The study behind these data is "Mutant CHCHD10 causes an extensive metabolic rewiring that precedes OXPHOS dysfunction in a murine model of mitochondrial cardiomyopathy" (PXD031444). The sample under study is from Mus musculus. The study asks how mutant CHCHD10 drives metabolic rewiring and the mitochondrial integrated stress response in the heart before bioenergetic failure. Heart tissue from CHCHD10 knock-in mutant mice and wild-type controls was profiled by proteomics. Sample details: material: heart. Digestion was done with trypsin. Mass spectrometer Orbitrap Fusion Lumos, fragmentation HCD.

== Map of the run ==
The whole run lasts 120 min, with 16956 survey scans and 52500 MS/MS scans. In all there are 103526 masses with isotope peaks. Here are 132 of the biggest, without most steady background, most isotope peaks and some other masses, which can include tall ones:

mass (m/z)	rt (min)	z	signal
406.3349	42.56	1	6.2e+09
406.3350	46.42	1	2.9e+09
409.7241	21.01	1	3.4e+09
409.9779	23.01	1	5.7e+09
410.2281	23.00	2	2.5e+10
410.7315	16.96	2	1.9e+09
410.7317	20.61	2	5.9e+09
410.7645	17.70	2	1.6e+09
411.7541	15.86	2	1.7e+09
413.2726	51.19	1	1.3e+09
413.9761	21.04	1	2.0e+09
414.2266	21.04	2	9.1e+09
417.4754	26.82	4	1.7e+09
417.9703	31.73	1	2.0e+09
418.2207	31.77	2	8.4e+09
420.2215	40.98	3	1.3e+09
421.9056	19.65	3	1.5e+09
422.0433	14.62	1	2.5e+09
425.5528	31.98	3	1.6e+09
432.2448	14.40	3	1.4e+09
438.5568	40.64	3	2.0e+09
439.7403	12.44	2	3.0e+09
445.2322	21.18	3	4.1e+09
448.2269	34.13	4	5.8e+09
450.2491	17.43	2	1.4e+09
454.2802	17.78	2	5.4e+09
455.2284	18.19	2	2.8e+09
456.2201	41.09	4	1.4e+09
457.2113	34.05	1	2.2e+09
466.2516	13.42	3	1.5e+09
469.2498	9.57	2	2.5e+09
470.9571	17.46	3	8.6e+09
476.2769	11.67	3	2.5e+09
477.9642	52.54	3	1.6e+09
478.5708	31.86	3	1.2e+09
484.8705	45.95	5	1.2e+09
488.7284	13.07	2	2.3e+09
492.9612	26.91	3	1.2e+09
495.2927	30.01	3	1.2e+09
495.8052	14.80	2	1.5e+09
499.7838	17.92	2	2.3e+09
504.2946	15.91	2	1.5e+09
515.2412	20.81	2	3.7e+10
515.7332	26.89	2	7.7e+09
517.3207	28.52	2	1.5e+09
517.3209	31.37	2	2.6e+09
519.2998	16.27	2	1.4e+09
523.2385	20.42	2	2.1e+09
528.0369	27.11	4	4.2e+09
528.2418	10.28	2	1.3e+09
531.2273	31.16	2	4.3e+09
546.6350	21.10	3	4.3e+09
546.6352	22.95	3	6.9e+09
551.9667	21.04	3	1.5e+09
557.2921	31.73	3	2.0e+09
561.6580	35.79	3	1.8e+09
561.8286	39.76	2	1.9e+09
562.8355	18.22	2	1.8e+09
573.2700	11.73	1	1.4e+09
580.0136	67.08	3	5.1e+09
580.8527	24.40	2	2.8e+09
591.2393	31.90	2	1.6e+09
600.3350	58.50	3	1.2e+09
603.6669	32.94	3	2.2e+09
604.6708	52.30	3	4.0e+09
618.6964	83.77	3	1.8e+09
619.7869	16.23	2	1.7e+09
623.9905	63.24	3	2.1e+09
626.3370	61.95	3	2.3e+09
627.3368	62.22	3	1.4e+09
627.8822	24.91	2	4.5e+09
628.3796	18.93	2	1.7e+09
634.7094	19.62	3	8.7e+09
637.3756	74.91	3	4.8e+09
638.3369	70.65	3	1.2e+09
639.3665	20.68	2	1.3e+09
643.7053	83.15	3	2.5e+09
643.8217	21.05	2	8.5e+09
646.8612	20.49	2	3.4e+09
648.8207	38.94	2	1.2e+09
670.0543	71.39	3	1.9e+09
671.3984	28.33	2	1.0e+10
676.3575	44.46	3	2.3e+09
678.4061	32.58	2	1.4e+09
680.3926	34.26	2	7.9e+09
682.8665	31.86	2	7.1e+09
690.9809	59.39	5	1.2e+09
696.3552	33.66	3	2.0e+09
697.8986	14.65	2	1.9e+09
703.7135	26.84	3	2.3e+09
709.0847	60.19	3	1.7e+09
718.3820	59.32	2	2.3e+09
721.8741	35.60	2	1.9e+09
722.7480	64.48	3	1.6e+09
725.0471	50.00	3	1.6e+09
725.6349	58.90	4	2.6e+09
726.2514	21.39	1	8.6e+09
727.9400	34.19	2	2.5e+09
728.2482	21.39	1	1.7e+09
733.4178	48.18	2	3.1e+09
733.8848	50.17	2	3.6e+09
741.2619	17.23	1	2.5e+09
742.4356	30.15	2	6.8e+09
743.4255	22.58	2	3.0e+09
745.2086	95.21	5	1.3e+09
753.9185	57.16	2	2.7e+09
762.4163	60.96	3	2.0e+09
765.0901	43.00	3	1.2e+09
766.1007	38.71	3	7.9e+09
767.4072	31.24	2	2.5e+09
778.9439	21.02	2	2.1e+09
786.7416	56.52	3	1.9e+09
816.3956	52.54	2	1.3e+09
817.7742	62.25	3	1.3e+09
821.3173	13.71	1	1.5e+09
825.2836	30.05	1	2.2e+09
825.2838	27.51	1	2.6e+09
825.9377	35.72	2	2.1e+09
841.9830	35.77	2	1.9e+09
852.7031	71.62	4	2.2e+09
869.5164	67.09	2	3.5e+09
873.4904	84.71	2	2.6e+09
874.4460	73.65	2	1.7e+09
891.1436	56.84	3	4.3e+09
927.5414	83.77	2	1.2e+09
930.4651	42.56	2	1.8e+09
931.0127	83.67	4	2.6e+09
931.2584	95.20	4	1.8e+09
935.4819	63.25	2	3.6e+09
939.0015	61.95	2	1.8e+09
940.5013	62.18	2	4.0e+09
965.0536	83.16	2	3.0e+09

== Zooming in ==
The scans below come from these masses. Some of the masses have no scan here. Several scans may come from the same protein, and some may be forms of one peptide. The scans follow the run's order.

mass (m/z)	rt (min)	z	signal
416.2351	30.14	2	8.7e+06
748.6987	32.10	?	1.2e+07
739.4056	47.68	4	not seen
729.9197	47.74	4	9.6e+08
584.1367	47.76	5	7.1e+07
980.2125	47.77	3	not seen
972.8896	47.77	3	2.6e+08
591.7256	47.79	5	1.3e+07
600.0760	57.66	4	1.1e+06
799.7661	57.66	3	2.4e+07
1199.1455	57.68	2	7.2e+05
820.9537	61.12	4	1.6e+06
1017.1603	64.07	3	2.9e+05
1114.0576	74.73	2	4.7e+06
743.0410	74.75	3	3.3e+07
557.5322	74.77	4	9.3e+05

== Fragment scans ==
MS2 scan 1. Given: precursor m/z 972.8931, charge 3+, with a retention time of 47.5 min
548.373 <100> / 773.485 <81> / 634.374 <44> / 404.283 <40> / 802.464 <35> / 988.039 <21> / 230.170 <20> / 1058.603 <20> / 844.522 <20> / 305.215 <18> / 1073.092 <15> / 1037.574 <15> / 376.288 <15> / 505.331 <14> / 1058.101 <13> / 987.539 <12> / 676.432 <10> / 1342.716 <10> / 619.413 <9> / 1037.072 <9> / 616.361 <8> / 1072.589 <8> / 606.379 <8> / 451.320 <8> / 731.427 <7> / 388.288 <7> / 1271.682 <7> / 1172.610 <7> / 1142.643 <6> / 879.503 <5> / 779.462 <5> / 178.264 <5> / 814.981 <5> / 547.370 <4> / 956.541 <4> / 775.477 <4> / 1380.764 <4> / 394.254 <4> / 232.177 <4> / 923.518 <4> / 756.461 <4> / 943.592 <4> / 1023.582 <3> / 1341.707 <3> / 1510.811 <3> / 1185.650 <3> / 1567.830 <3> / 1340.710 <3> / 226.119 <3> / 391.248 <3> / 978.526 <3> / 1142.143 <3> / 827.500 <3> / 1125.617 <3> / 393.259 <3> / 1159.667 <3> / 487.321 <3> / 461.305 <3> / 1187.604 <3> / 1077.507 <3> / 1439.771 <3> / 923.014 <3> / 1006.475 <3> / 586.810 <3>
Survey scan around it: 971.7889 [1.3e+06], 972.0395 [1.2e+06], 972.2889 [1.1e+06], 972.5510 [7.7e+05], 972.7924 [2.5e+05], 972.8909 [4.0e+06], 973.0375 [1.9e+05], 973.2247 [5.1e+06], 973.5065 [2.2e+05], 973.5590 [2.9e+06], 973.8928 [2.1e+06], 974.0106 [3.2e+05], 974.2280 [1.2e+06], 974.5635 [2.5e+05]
Candidates:
1. [TMTpro]-VTEPAPPEK[TMTpro]AESEVAPGAPK[TMTpro], 99%
Identified fragments:
- y1+, 451.320
- y2+, 548.373
- y3+, 619.413
- y4+, 676.432
- y5+, 773.485
- y6+, 844.522
- y7+, 943.592
- y9+, 1159.667
- y15++, 1058.101
- y17++, 1142.143
- b1+, 404.283
- b2+, 505.331
- b3+, 634.374
- b4+, 731.427
- b5+, 802.464
- b8+, 1125.617
- b9++, 779.462
- b10++, 814.981
- b11++, 879.503
- b12++, 923.014
- b13++, 987.539
- b14++, 1037.072
- b15++, 1072.589
- y5-NH3+, 756.461
- y6-NH3+, 827.500
- y9-NH3+, 1142.643
- y10-NH3+, 1271.682
- y11-NH3+, 1342.716
- b2-H2O+, 487.321
- b3-H2O+, 616.361
- b13-H2O++, 978.526
- a1+, 376.288
- a3+, 606.379
- APG internal, 226.119
- PPEK[TMTpro]AE internal, 956.541
- whole tag, 305.215
- b12++ M+1, 923.518
- b13++ M+1, 988.039
- b14++ M+1, 1037.574
- y15++ M+1, 1058.603
- b15++ M+1, 1073.092

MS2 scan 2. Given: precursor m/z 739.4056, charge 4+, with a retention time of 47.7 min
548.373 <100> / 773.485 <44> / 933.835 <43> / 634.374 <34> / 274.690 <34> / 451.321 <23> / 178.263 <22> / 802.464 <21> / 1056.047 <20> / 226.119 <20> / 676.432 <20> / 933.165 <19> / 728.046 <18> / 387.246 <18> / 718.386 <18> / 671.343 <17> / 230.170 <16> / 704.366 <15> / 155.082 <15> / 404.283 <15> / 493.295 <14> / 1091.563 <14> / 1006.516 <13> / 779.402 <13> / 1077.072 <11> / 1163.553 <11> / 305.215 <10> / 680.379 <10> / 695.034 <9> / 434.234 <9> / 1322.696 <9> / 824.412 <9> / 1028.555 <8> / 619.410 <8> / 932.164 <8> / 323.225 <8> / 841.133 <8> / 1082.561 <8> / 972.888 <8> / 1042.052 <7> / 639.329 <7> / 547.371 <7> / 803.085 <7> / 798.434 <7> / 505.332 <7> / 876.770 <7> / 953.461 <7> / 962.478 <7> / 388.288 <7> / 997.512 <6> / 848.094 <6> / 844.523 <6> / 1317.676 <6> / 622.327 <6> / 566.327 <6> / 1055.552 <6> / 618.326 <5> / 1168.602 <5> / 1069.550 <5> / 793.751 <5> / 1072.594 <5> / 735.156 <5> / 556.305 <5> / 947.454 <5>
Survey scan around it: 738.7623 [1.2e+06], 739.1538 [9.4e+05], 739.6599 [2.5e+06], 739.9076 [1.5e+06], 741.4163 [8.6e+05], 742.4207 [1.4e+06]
Against scan 1, the neutral mass is about 37.94 Da heavier. The peaks in common include scan 1's b3+, b5+, y1+, y2+, y3+, y4+, y5+ and y6+. Shifted by that mass, divided by the ion's charge: scan 1's b8+ to 1163.553, b9++ to 798.434, b13++ to 1006.516, b14++ to 1056.047, b15++ to 1091.563.
Candidates:
1. [TMTpro]-VTEPAPPEK[TMTpro]AESEVAPGAPK[TMTpro] + a calcium ion in place of two protons (+37.947 Da) (site open), 90%
Identified fragments:
- y1+, 451.321
- y2+, 548.373
- y2++, 274.690
- y3+, 619.410
- y4+, 676.432
- y5+, 773.485
- y5++, 387.246
- y6+, 844.523
- y11++, 680.379
- y14++, 1028.555
- y15++, 1077.072
- y15+++, 718.386
- b1+, 404.283
- b2+, 505.332
- b3+, 634.374
- b5+, 802.464
- b8+, 1163.553
- b9++, 798.434
- b13++, 1006.516
- b14++, 1056.047
- b15++, 1091.563
- b17++, 1168.602
- b13-H2O++, 997.512
- b15-H2O++, 1082.561
- precursor-NH3++++, 735.156
- PG internal, 155.082
- APG internal, 226.119
- whole tag, 305.215

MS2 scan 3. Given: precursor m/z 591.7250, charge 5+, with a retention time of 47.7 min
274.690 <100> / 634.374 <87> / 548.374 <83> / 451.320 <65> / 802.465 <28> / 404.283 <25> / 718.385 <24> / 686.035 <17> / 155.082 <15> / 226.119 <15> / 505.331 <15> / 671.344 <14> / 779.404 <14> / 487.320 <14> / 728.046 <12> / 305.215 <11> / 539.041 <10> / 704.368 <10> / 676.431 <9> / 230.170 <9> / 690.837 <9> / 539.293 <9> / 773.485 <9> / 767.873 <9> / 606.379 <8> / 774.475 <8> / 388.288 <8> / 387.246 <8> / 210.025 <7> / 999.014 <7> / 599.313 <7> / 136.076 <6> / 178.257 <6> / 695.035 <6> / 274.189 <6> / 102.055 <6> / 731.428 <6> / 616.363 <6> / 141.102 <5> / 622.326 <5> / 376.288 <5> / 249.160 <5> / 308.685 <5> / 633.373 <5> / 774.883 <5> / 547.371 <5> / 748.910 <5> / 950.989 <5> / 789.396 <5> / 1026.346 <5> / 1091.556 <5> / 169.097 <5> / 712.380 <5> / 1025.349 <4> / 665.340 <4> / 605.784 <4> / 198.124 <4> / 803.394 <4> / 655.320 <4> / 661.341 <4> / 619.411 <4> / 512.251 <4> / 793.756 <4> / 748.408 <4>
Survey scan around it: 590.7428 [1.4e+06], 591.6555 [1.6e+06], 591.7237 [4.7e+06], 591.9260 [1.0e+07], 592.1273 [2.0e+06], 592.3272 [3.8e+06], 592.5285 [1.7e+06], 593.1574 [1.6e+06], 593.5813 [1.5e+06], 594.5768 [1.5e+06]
The same neutral mass as scan 2, in a different charge state and at about the same time. A modification may sit on another residue here, which would move the fragments between the two sites. Shared peaks include scan 2's y1+, y2+, y2++, y3+, y4+, y5+, y5++ and y15+++.
Candidates:
1. [TMTpro]-VTEPAPPEK[TMTpro]AESEVAPGAPK[TMTpro], carrying a calcium ion in place of two protons (+37.947 Da) at an undetermined site, 90%
Identified fragments:
- y1+, 451.320
- y2+, 548.374
- y2++, 274.690
- y3+, 619.411
- y4+, 676.431
- y5+, 773.485
- y5++, 387.246
- y9++, 599.313
- y14+++, 686.035
- y15+++, 718.385
- b1+, 404.283
- b2+, 505.331
- b3+, 634.374
- b4+, 731.428
- b5+, 802.465
- b15++, 1091.556
- y10-NH3++, 655.320
- y11-NH3++, 690.837
- b2-H2O+, 487.320
- b3-H2O+, 616.363
- a1+, 376.288
- a3+, 606.379
- PA-CO internal, 141.102
- PG internal, 155.082
- PA internal, 169.097
- APG internal, 226.119
- E immonium, 102.055
- whole tag, 305.215

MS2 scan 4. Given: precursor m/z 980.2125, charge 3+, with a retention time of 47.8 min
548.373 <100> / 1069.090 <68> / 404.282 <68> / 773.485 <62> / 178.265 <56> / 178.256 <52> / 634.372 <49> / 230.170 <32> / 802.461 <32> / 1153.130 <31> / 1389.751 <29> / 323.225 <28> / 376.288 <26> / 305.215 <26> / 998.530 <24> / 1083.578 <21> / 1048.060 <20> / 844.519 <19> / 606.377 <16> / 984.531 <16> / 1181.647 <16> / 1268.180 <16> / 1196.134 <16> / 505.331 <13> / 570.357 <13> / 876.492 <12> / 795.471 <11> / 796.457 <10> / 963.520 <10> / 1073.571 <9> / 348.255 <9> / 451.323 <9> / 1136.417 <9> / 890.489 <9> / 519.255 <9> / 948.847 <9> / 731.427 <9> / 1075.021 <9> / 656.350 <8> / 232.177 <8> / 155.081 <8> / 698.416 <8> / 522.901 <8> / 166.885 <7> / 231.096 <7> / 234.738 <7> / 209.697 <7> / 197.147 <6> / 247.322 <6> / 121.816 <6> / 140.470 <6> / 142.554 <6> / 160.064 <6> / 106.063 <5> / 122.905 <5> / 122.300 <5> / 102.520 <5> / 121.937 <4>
Compared with scan 1, this peptide measures about 21.96 Da heavier. The peaks in common include scan 1's b2+, b3+, b4+, b5+, y1+, y2+, y5+ and y6+. Shifted by that mass, divided by the ion's charge: that scan's b11++ to 890.489, b13++ to 998.530, b14++ to 1048.060, b15++ to 1083.578, y15++ to 1069.090.
Candidates:
1. [TMTpro]-VTEPAPPEK[TMTpro]AESEVAPGAPK[TMTpro] plus a sodium ion in place of a proton (+21.982 Da), site not determined, 90%
Identified fragments:
- y1+, 451.323
- y2+, 548.373
- y5+, 773.485
- y6+, 844.519
- y15++, 1069.090
- y17++, 1153.130
- y19++, 1268.180
- b1+, 404.282
- b2+, 505.331
- b3+, 634.372
- b4+, 731.427
- b5+, 802.461
- b11++, 890.489
- b13++, 998.530
- b14++, 1048.060
- b15++, 1083.578
- b18++, 1196.134
- y13-NH3++, 963.520
- a1+, 376.288
- a3+, 606.377
- PG internal, 155.081
- TE internal, 231.096
- whole tag, 305.215

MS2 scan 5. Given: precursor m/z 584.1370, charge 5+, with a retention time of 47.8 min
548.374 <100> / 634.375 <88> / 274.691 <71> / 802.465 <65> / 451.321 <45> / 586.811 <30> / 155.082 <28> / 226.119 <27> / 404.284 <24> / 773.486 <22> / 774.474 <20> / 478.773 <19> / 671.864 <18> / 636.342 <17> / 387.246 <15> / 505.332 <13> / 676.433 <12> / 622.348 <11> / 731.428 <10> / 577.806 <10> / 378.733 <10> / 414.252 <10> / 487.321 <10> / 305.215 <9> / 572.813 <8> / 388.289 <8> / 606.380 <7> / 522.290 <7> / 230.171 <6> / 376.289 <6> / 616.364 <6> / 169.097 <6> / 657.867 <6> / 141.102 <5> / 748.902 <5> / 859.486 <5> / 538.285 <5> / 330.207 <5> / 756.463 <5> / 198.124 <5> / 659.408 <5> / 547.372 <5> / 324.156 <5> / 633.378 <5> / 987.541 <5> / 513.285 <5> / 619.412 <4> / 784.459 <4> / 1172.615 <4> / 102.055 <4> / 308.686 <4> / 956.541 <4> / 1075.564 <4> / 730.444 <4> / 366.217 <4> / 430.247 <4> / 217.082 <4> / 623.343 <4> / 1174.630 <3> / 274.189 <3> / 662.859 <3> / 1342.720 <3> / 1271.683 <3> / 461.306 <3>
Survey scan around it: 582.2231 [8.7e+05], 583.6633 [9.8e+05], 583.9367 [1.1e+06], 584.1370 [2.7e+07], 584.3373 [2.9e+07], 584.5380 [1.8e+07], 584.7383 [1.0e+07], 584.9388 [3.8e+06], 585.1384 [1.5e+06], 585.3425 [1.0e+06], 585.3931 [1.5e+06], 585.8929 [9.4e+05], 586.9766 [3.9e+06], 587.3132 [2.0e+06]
The same neutral mass as scan 1, in a different charge state and at about the same time. The peaks in common include scan 1's b4+, b5+, b13++, y1+, y2+, y3+, y4+ and y5+.
Candidates:
1. [TMTpro]-VTEPAPPEK[TMTpro]AESEVAPGAPK[TMTpro], 99%
Identified fragments:
- y1+, 451.321
- y2+, 548.374
- y2++, 274.691
- y3+, 619.412
- y4+, 676.433
- y5+, 773.486
- y5++, 387.246
- b1+, 404.284
- b2+, 505.332
- b3+, 634.375
- b4+, 731.428
- b5+, 802.465
- b13++, 987.541
- y4-NH3+, 659.408
- y4-NH3++, 330.207
- y5-NH3+, 756.463
- y5-NH3++, 378.733
- y6-NH3++, 414.252
- y10-NH3+, 1271.683
- y10-NH3++, 636.342
- y11-NH3+, 1342.720
- y11-NH3++, 671.864
- b2-H2O+, 487.321
- b3-H2O+, 616.364
- b5-H2O+, 784.459
- a1+, 376.289
- a3+, 606.380
- a5+, 774.474
- PA-CO internal, 141.102
- PG internal, 155.082
- PA internal, 169.097
- ES internal, 217.082
- APG internal, 226.119
- PPE internal, 324.156
- PEK[TMTpro]A internal, 730.444
- PEK[TMTpro]AE internal, 859.486
- PPEK[TMTpro]AE internal, 956.541
- E immonium, 102.055
- whole tag, 305.215

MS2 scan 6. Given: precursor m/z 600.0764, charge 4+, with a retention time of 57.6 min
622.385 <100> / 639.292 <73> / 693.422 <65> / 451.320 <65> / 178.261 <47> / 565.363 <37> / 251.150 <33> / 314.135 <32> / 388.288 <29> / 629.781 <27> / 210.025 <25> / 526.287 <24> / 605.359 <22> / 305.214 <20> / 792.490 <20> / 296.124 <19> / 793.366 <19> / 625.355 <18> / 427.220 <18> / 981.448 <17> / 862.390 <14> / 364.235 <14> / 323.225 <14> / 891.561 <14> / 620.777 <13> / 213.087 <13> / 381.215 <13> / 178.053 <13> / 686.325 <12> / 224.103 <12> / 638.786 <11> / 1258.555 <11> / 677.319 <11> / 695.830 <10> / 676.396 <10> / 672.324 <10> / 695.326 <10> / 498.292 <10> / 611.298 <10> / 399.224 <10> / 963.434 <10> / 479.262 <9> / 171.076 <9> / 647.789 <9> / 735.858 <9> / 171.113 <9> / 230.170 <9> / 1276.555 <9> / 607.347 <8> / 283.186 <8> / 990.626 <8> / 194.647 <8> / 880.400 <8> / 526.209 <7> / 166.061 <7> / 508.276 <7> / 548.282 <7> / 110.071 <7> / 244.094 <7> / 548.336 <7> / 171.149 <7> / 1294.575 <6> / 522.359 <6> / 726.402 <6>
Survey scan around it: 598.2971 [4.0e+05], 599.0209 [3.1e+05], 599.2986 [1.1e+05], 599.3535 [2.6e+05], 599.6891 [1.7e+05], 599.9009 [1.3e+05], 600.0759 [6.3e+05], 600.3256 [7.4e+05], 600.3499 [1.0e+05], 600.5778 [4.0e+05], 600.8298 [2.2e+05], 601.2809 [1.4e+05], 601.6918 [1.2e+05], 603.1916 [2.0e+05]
Candidates:
1. IHLDC[Carbamidomethyl]PGSTPDTIVVVAGNK[TMTpro], 99%
Identified fragments:
- y1+, 451.320
- y2+, 565.363
- y2++, 283.186
- y3+, 622.385
- y4+, 693.422
- y5+, 792.490
- y6+, 891.561
- y7+, 990.626
- b2+, 251.150
- b3+, 364.235
- b4+, 479.262
- b5+, 639.292
- b7+, 793.366
- b8+, 880.400
- b9+, 981.448
- b12+, 1294.575
- b12++, 647.789
- y2-NH3+, 548.336
- y3-NH3+, 605.359
- y4-NH3+, 676.396
- b8-H2O+, 862.390
- b9-H2O+, 963.434
- b12-H2O+, 1276.555
- b12-H2O++, 638.786
- b13-H2O++, 695.326
- a5+, 611.298
- VA internal, 171.113
- PD internal, 213.087
- TPD-H2O internal, 296.124
- TPD internal, 314.135
- PDTI internal, 427.220
- HLDC[Carbamidomethyl] internal, 526.209
- PDTIV internal, 526.287
- PDTIVV internal, 625.355
- H immonium, 110.071
- whole tag, 305.214
- b13-H2O++ M+1, 695.830

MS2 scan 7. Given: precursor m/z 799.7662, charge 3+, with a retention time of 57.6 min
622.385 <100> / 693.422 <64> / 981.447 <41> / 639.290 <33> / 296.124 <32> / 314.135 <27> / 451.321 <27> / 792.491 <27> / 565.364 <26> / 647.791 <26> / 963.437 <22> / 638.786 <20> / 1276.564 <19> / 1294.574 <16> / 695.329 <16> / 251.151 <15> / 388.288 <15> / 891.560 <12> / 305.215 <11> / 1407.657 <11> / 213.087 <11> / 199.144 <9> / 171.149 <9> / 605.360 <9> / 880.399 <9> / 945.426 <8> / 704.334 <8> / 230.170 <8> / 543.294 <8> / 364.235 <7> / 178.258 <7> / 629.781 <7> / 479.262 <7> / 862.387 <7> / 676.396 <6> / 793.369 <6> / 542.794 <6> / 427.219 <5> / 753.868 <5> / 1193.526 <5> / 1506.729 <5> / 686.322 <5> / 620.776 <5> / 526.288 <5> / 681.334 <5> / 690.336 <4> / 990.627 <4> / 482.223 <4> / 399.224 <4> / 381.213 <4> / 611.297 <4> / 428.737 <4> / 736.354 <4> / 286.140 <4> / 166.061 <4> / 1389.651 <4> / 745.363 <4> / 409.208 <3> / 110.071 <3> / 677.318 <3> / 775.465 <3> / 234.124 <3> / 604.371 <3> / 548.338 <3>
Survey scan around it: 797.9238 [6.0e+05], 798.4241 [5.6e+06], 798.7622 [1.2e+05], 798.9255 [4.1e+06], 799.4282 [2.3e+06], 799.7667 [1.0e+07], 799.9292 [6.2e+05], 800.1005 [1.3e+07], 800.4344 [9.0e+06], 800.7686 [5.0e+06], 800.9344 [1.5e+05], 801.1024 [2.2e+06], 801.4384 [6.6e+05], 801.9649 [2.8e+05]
Same neutral mass as scan 6, at another charge and at about the same time. Shared peaks include scan 6's b12++, y1+, y2+, y3+, y4+, y5+, y6+ and y7+.
Candidates:
1. IHLDC[Carbamidomethyl]PGSTPDTIVVVAGNK[TMTpro], 99%
Identified fragments:
- y1+, 451.321
- y2+, 565.364
- y3+, 622.385
- y4+, 693.422
- y5+, 792.491
- y6+, 891.560
- y7+, 990.627
- b2+, 251.151
- b3+, 364.235
- b4+, 479.262
- b5+, 639.290
- b7+, 793.369
- b8+, 880.399
- b9+, 981.447
- b11+, 1193.526
- b12+, 1294.574
- b12++, 647.791
- b13+, 1407.657
- b13++, 704.334
- b14+, 1506.729
- b14++, 753.868
- y2-NH3+, 548.338
- y3-H2O+, 604.371
- y3-NH3+, 605.360
- y4-NH3+, 676.396
- y5-NH3+, 775.465
- b8-H2O+, 862.387
- b9-H2O+, 963.437
- b9-H2O++, 482.223
- b12-H2O+, 1276.564
- b12-H2O++, 638.786
- b13-H2O+, 1389.651
- b13-H2O++, 695.329
- a5+, 611.297
- VV-CO internal, 171.149
- VV internal, 199.144
- PD internal, 213.087
- STP internal, 286.140
- TPD-H2O internal, 296.124
- TPD internal, 314.135
- PDTI internal, 427.219
- PDTIV internal, 526.288
- H immonium, 110.071
- whole tag, 305.215

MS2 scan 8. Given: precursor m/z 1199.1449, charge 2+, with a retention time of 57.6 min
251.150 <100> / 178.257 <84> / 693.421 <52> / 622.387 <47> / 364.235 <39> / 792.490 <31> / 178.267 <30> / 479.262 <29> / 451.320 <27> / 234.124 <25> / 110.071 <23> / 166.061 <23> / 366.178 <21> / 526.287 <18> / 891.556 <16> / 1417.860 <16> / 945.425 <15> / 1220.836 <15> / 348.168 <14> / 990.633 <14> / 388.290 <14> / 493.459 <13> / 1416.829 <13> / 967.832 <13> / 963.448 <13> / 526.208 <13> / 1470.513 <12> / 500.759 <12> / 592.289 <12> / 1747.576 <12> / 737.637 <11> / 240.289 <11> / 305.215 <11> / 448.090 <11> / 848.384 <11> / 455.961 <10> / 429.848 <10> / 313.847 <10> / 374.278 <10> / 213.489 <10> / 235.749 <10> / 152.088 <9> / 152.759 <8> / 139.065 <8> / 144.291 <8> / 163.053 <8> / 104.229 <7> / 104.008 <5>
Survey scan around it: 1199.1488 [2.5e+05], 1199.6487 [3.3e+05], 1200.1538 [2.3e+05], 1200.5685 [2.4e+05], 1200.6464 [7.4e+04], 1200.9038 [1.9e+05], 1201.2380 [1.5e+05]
The same neutral mass as scan 6, at another charge and at about the same time. Shared peaks include scan 6's b3+, b4+, y1+, y3+, y4+, y5+, y6+ and y7+.
Candidates:
1. IHLDC[Carbamidomethyl]PGSTPDTIVVVAGNK[TMTpro], 99%
Identified fragments:
- y1+, 451.320
- y3+, 622.387
- y4+, 693.421
- y5+, 792.490
- y6+, 891.556
- y7+, 990.633
- y11+, 1416.829
- b2+, 251.150
- b3+, 364.235
- b4+, 479.262
- HLD internal, 366.178
- HLDC[Carbamidomethyl] internal, 526.208
- PDTIV internal, 526.287
- H immonium, 110.071
- whole tag, 305.215

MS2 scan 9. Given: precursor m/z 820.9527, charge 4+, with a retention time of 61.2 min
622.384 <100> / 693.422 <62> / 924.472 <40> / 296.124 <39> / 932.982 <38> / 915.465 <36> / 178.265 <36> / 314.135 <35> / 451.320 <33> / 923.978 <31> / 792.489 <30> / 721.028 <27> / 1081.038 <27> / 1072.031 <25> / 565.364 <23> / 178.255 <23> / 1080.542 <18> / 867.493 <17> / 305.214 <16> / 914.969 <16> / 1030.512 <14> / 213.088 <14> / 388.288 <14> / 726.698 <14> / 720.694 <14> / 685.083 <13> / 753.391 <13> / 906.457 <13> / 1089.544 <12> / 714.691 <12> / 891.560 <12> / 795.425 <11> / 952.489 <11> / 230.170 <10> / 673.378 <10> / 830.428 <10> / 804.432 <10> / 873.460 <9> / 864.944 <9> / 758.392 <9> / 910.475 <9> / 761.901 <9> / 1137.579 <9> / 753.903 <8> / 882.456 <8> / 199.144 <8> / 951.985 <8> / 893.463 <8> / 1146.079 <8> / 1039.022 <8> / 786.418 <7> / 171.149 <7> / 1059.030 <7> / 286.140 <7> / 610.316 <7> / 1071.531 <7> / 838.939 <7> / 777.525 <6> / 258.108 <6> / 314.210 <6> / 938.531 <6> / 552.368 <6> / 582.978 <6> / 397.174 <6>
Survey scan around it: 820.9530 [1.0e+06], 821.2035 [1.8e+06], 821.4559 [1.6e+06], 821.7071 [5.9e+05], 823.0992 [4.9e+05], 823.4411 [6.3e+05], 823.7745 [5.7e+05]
Relative to scan 7, the neutral mass is about 883.50 Da heavier. Recurring here: that scan's y1+, y2+, y3+, y4+, y5+ and y6+. Shifted by that mass, divided by the ion's charge: that scan's b12++ to 1089.544 (b17++ here), b13++ to 1146.079 (b18++ here).
Candidates:
1. QEPPK[TMTpro]IHLDC[Carbamidomethyl]PGSTPDTIVVVAGNK[TMTpro], 99%
Identified fragments:
- y1+, 451.320
- y2+, 565.364
- y3+, 622.384
- y4+, 693.422
- y5+, 792.489
- y6+, 891.560
- b2+, 258.108
- b10++, 761.901
- b12++, 838.939
- b13++, 882.456
- b14++, 932.982
- b16++, 1039.022
- b17++, 1089.544
- b17+++, 726.698
- b18++, 1146.079
- b5-NH3+, 867.493
- b9-NH3++, 673.378
- b10-NH3++, 753.391
- b13-H2O++, 873.460
- b14-H2O++, 923.978
- b14-NH3++, 924.472
- b16-NH3++, 1030.512
- b17-H2O++, 1080.542
- b17-NH3++, 1081.038
- b18-NH3++, 1137.579
- VV-CO internal, 171.149
- VV internal, 199.144
- PD internal, 213.088
- STP internal, 286.140
- TPD-H2O internal, 296.124
- TPD internal, 314.135
- TIV internal, 314.210
- whole tag, 305.214

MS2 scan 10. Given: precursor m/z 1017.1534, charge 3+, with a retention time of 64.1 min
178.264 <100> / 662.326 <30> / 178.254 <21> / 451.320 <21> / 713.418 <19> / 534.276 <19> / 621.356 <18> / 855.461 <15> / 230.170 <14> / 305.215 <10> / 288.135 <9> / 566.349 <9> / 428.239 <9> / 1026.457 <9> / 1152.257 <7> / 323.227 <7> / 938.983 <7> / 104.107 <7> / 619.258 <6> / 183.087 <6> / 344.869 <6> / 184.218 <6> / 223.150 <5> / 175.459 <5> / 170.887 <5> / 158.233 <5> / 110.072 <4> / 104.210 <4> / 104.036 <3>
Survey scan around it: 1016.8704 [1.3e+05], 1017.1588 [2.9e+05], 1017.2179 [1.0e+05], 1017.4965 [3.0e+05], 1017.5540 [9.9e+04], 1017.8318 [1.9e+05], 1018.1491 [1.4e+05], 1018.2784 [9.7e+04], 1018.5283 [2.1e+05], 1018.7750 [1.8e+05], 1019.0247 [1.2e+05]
Candidates:
1. [TMTpro]-ASTGPHPDAPEDAGADEEWVFDK[TMTpro], 90%
Identified fragments:
- y1+, 451.320
- y2+, 566.349
- y3+, 713.418
- b4+, 621.356
- b6+, 855.461
- b6++, 428.239
- b8++, 534.276
- b18++, 1026.457
- H immonium, 110.072
- whole tag, 305.215

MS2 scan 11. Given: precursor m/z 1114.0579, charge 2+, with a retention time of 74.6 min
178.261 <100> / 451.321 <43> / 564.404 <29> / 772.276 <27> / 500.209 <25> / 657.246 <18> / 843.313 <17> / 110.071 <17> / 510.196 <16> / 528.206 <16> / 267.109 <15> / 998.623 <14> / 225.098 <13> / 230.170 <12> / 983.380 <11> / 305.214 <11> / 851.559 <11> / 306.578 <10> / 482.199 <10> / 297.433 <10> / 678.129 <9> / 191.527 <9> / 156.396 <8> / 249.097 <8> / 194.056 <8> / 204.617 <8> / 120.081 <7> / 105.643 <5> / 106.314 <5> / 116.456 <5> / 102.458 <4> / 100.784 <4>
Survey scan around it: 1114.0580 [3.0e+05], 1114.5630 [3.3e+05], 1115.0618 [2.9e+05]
Candidates:
1. TSDSHEDAGTLDFSSLLK[TMTpro], 90%
Identified fragments:
- y1+, 451.321
- y2+, 564.404
- y5+, 851.559
- y6+, 998.623
- b5+, 528.206
- b6+, 657.246
- b7+, 772.276
- b8+, 843.313
- b5-H2O+, 510.196
- b10-H2O+, 983.380
- a5+, 500.209
- SH internal, 225.098
- HE-H2O internal, 249.097
- HE internal, 267.109
- H immonium, 110.071
- F immonium, 120.081
- whole tag, 305.214

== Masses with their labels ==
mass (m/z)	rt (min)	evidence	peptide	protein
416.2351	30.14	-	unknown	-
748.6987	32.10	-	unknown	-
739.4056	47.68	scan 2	[TMTpro]-VTEPAPPEK[TMTpro]AESEVAPGAPK[TMTpro], carrying a calcium ion in place of two protons (+37.947 Da) at an undetermined site	a variant or close relative of Mybpc3
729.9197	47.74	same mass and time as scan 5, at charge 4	[TMTpro]-VTEPAPPEK[TMTpro]AESEVAPGAPK[TMTpro]	a variant or close relative of Mybpc3
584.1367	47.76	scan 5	[TMTpro]-VTEPAPPEK[TMTpro]AESEVAPGAPK[TMTpro]	a variant or close relative of Mybpc3
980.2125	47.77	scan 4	[TMTpro]-VTEPAPPEK[TMTpro]AESEVAPGAPK[TMTpro] plus a sodium ion in place of a proton (+21.982 Da), site not determined	a variant or close relative of Mybpc3
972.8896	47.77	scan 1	[TMTpro]-VTEPAPPEK[TMTpro]AESEVAPGAPK[TMTpro]	a variant or close relative of Mybpc3
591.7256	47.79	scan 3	[TMTpro]-VTEPAPPEK[TMTpro]AESEVAPGAPK[TMTpro], carrying a calcium ion in place of two protons (+37.947 Da) at an undetermined site	a variant or close relative of Mybpc3
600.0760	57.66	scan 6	IHLDC[Carbamidomethyl]PGSTPDTIVVVAGNK[TMTpro]	a variant or close relative of Mybpc3
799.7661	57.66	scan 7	IHLDC[Carbamidomethyl]PGSTPDTIVVVAGNK[TMTpro]	a variant or close relative of Mybpc3
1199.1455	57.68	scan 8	IHLDC[Carbamidomethyl]PGSTPDTIVVVAGNK[TMTpro]	a variant or close relative of Mybpc3
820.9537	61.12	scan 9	QEPPK[TMTpro]IHLDC[Carbamidomethyl]PGSTPDTIVVVAGNK[TMTpro]	a variant or close relative of Mybpc3
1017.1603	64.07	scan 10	[TMTpro]-ASTGPHPDAPEDAGADEEWVFDK[TMTpro]	a variant or close relative of Mybpc3
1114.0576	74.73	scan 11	TSDSHEDAGTLDFSSLLK[TMTpro]	a variant or close relative of Mybpc3
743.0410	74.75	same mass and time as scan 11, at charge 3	TSDSHEDAGTLDFSSLLK[TMTpro]	a variant or close relative of Mybpc3
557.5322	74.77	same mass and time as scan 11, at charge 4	TSDSHEDAGTLDFSSLLK[TMTpro]	a variant or close relative of Mybpc3

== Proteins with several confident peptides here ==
- Scans 1, 2, 3, 4, 5, 6, 7, 8, 9, 10 and 11: 5 peptides of Myosin-binding protein C, cardiac-type (Mybpc3, O70468) or of its close relatives.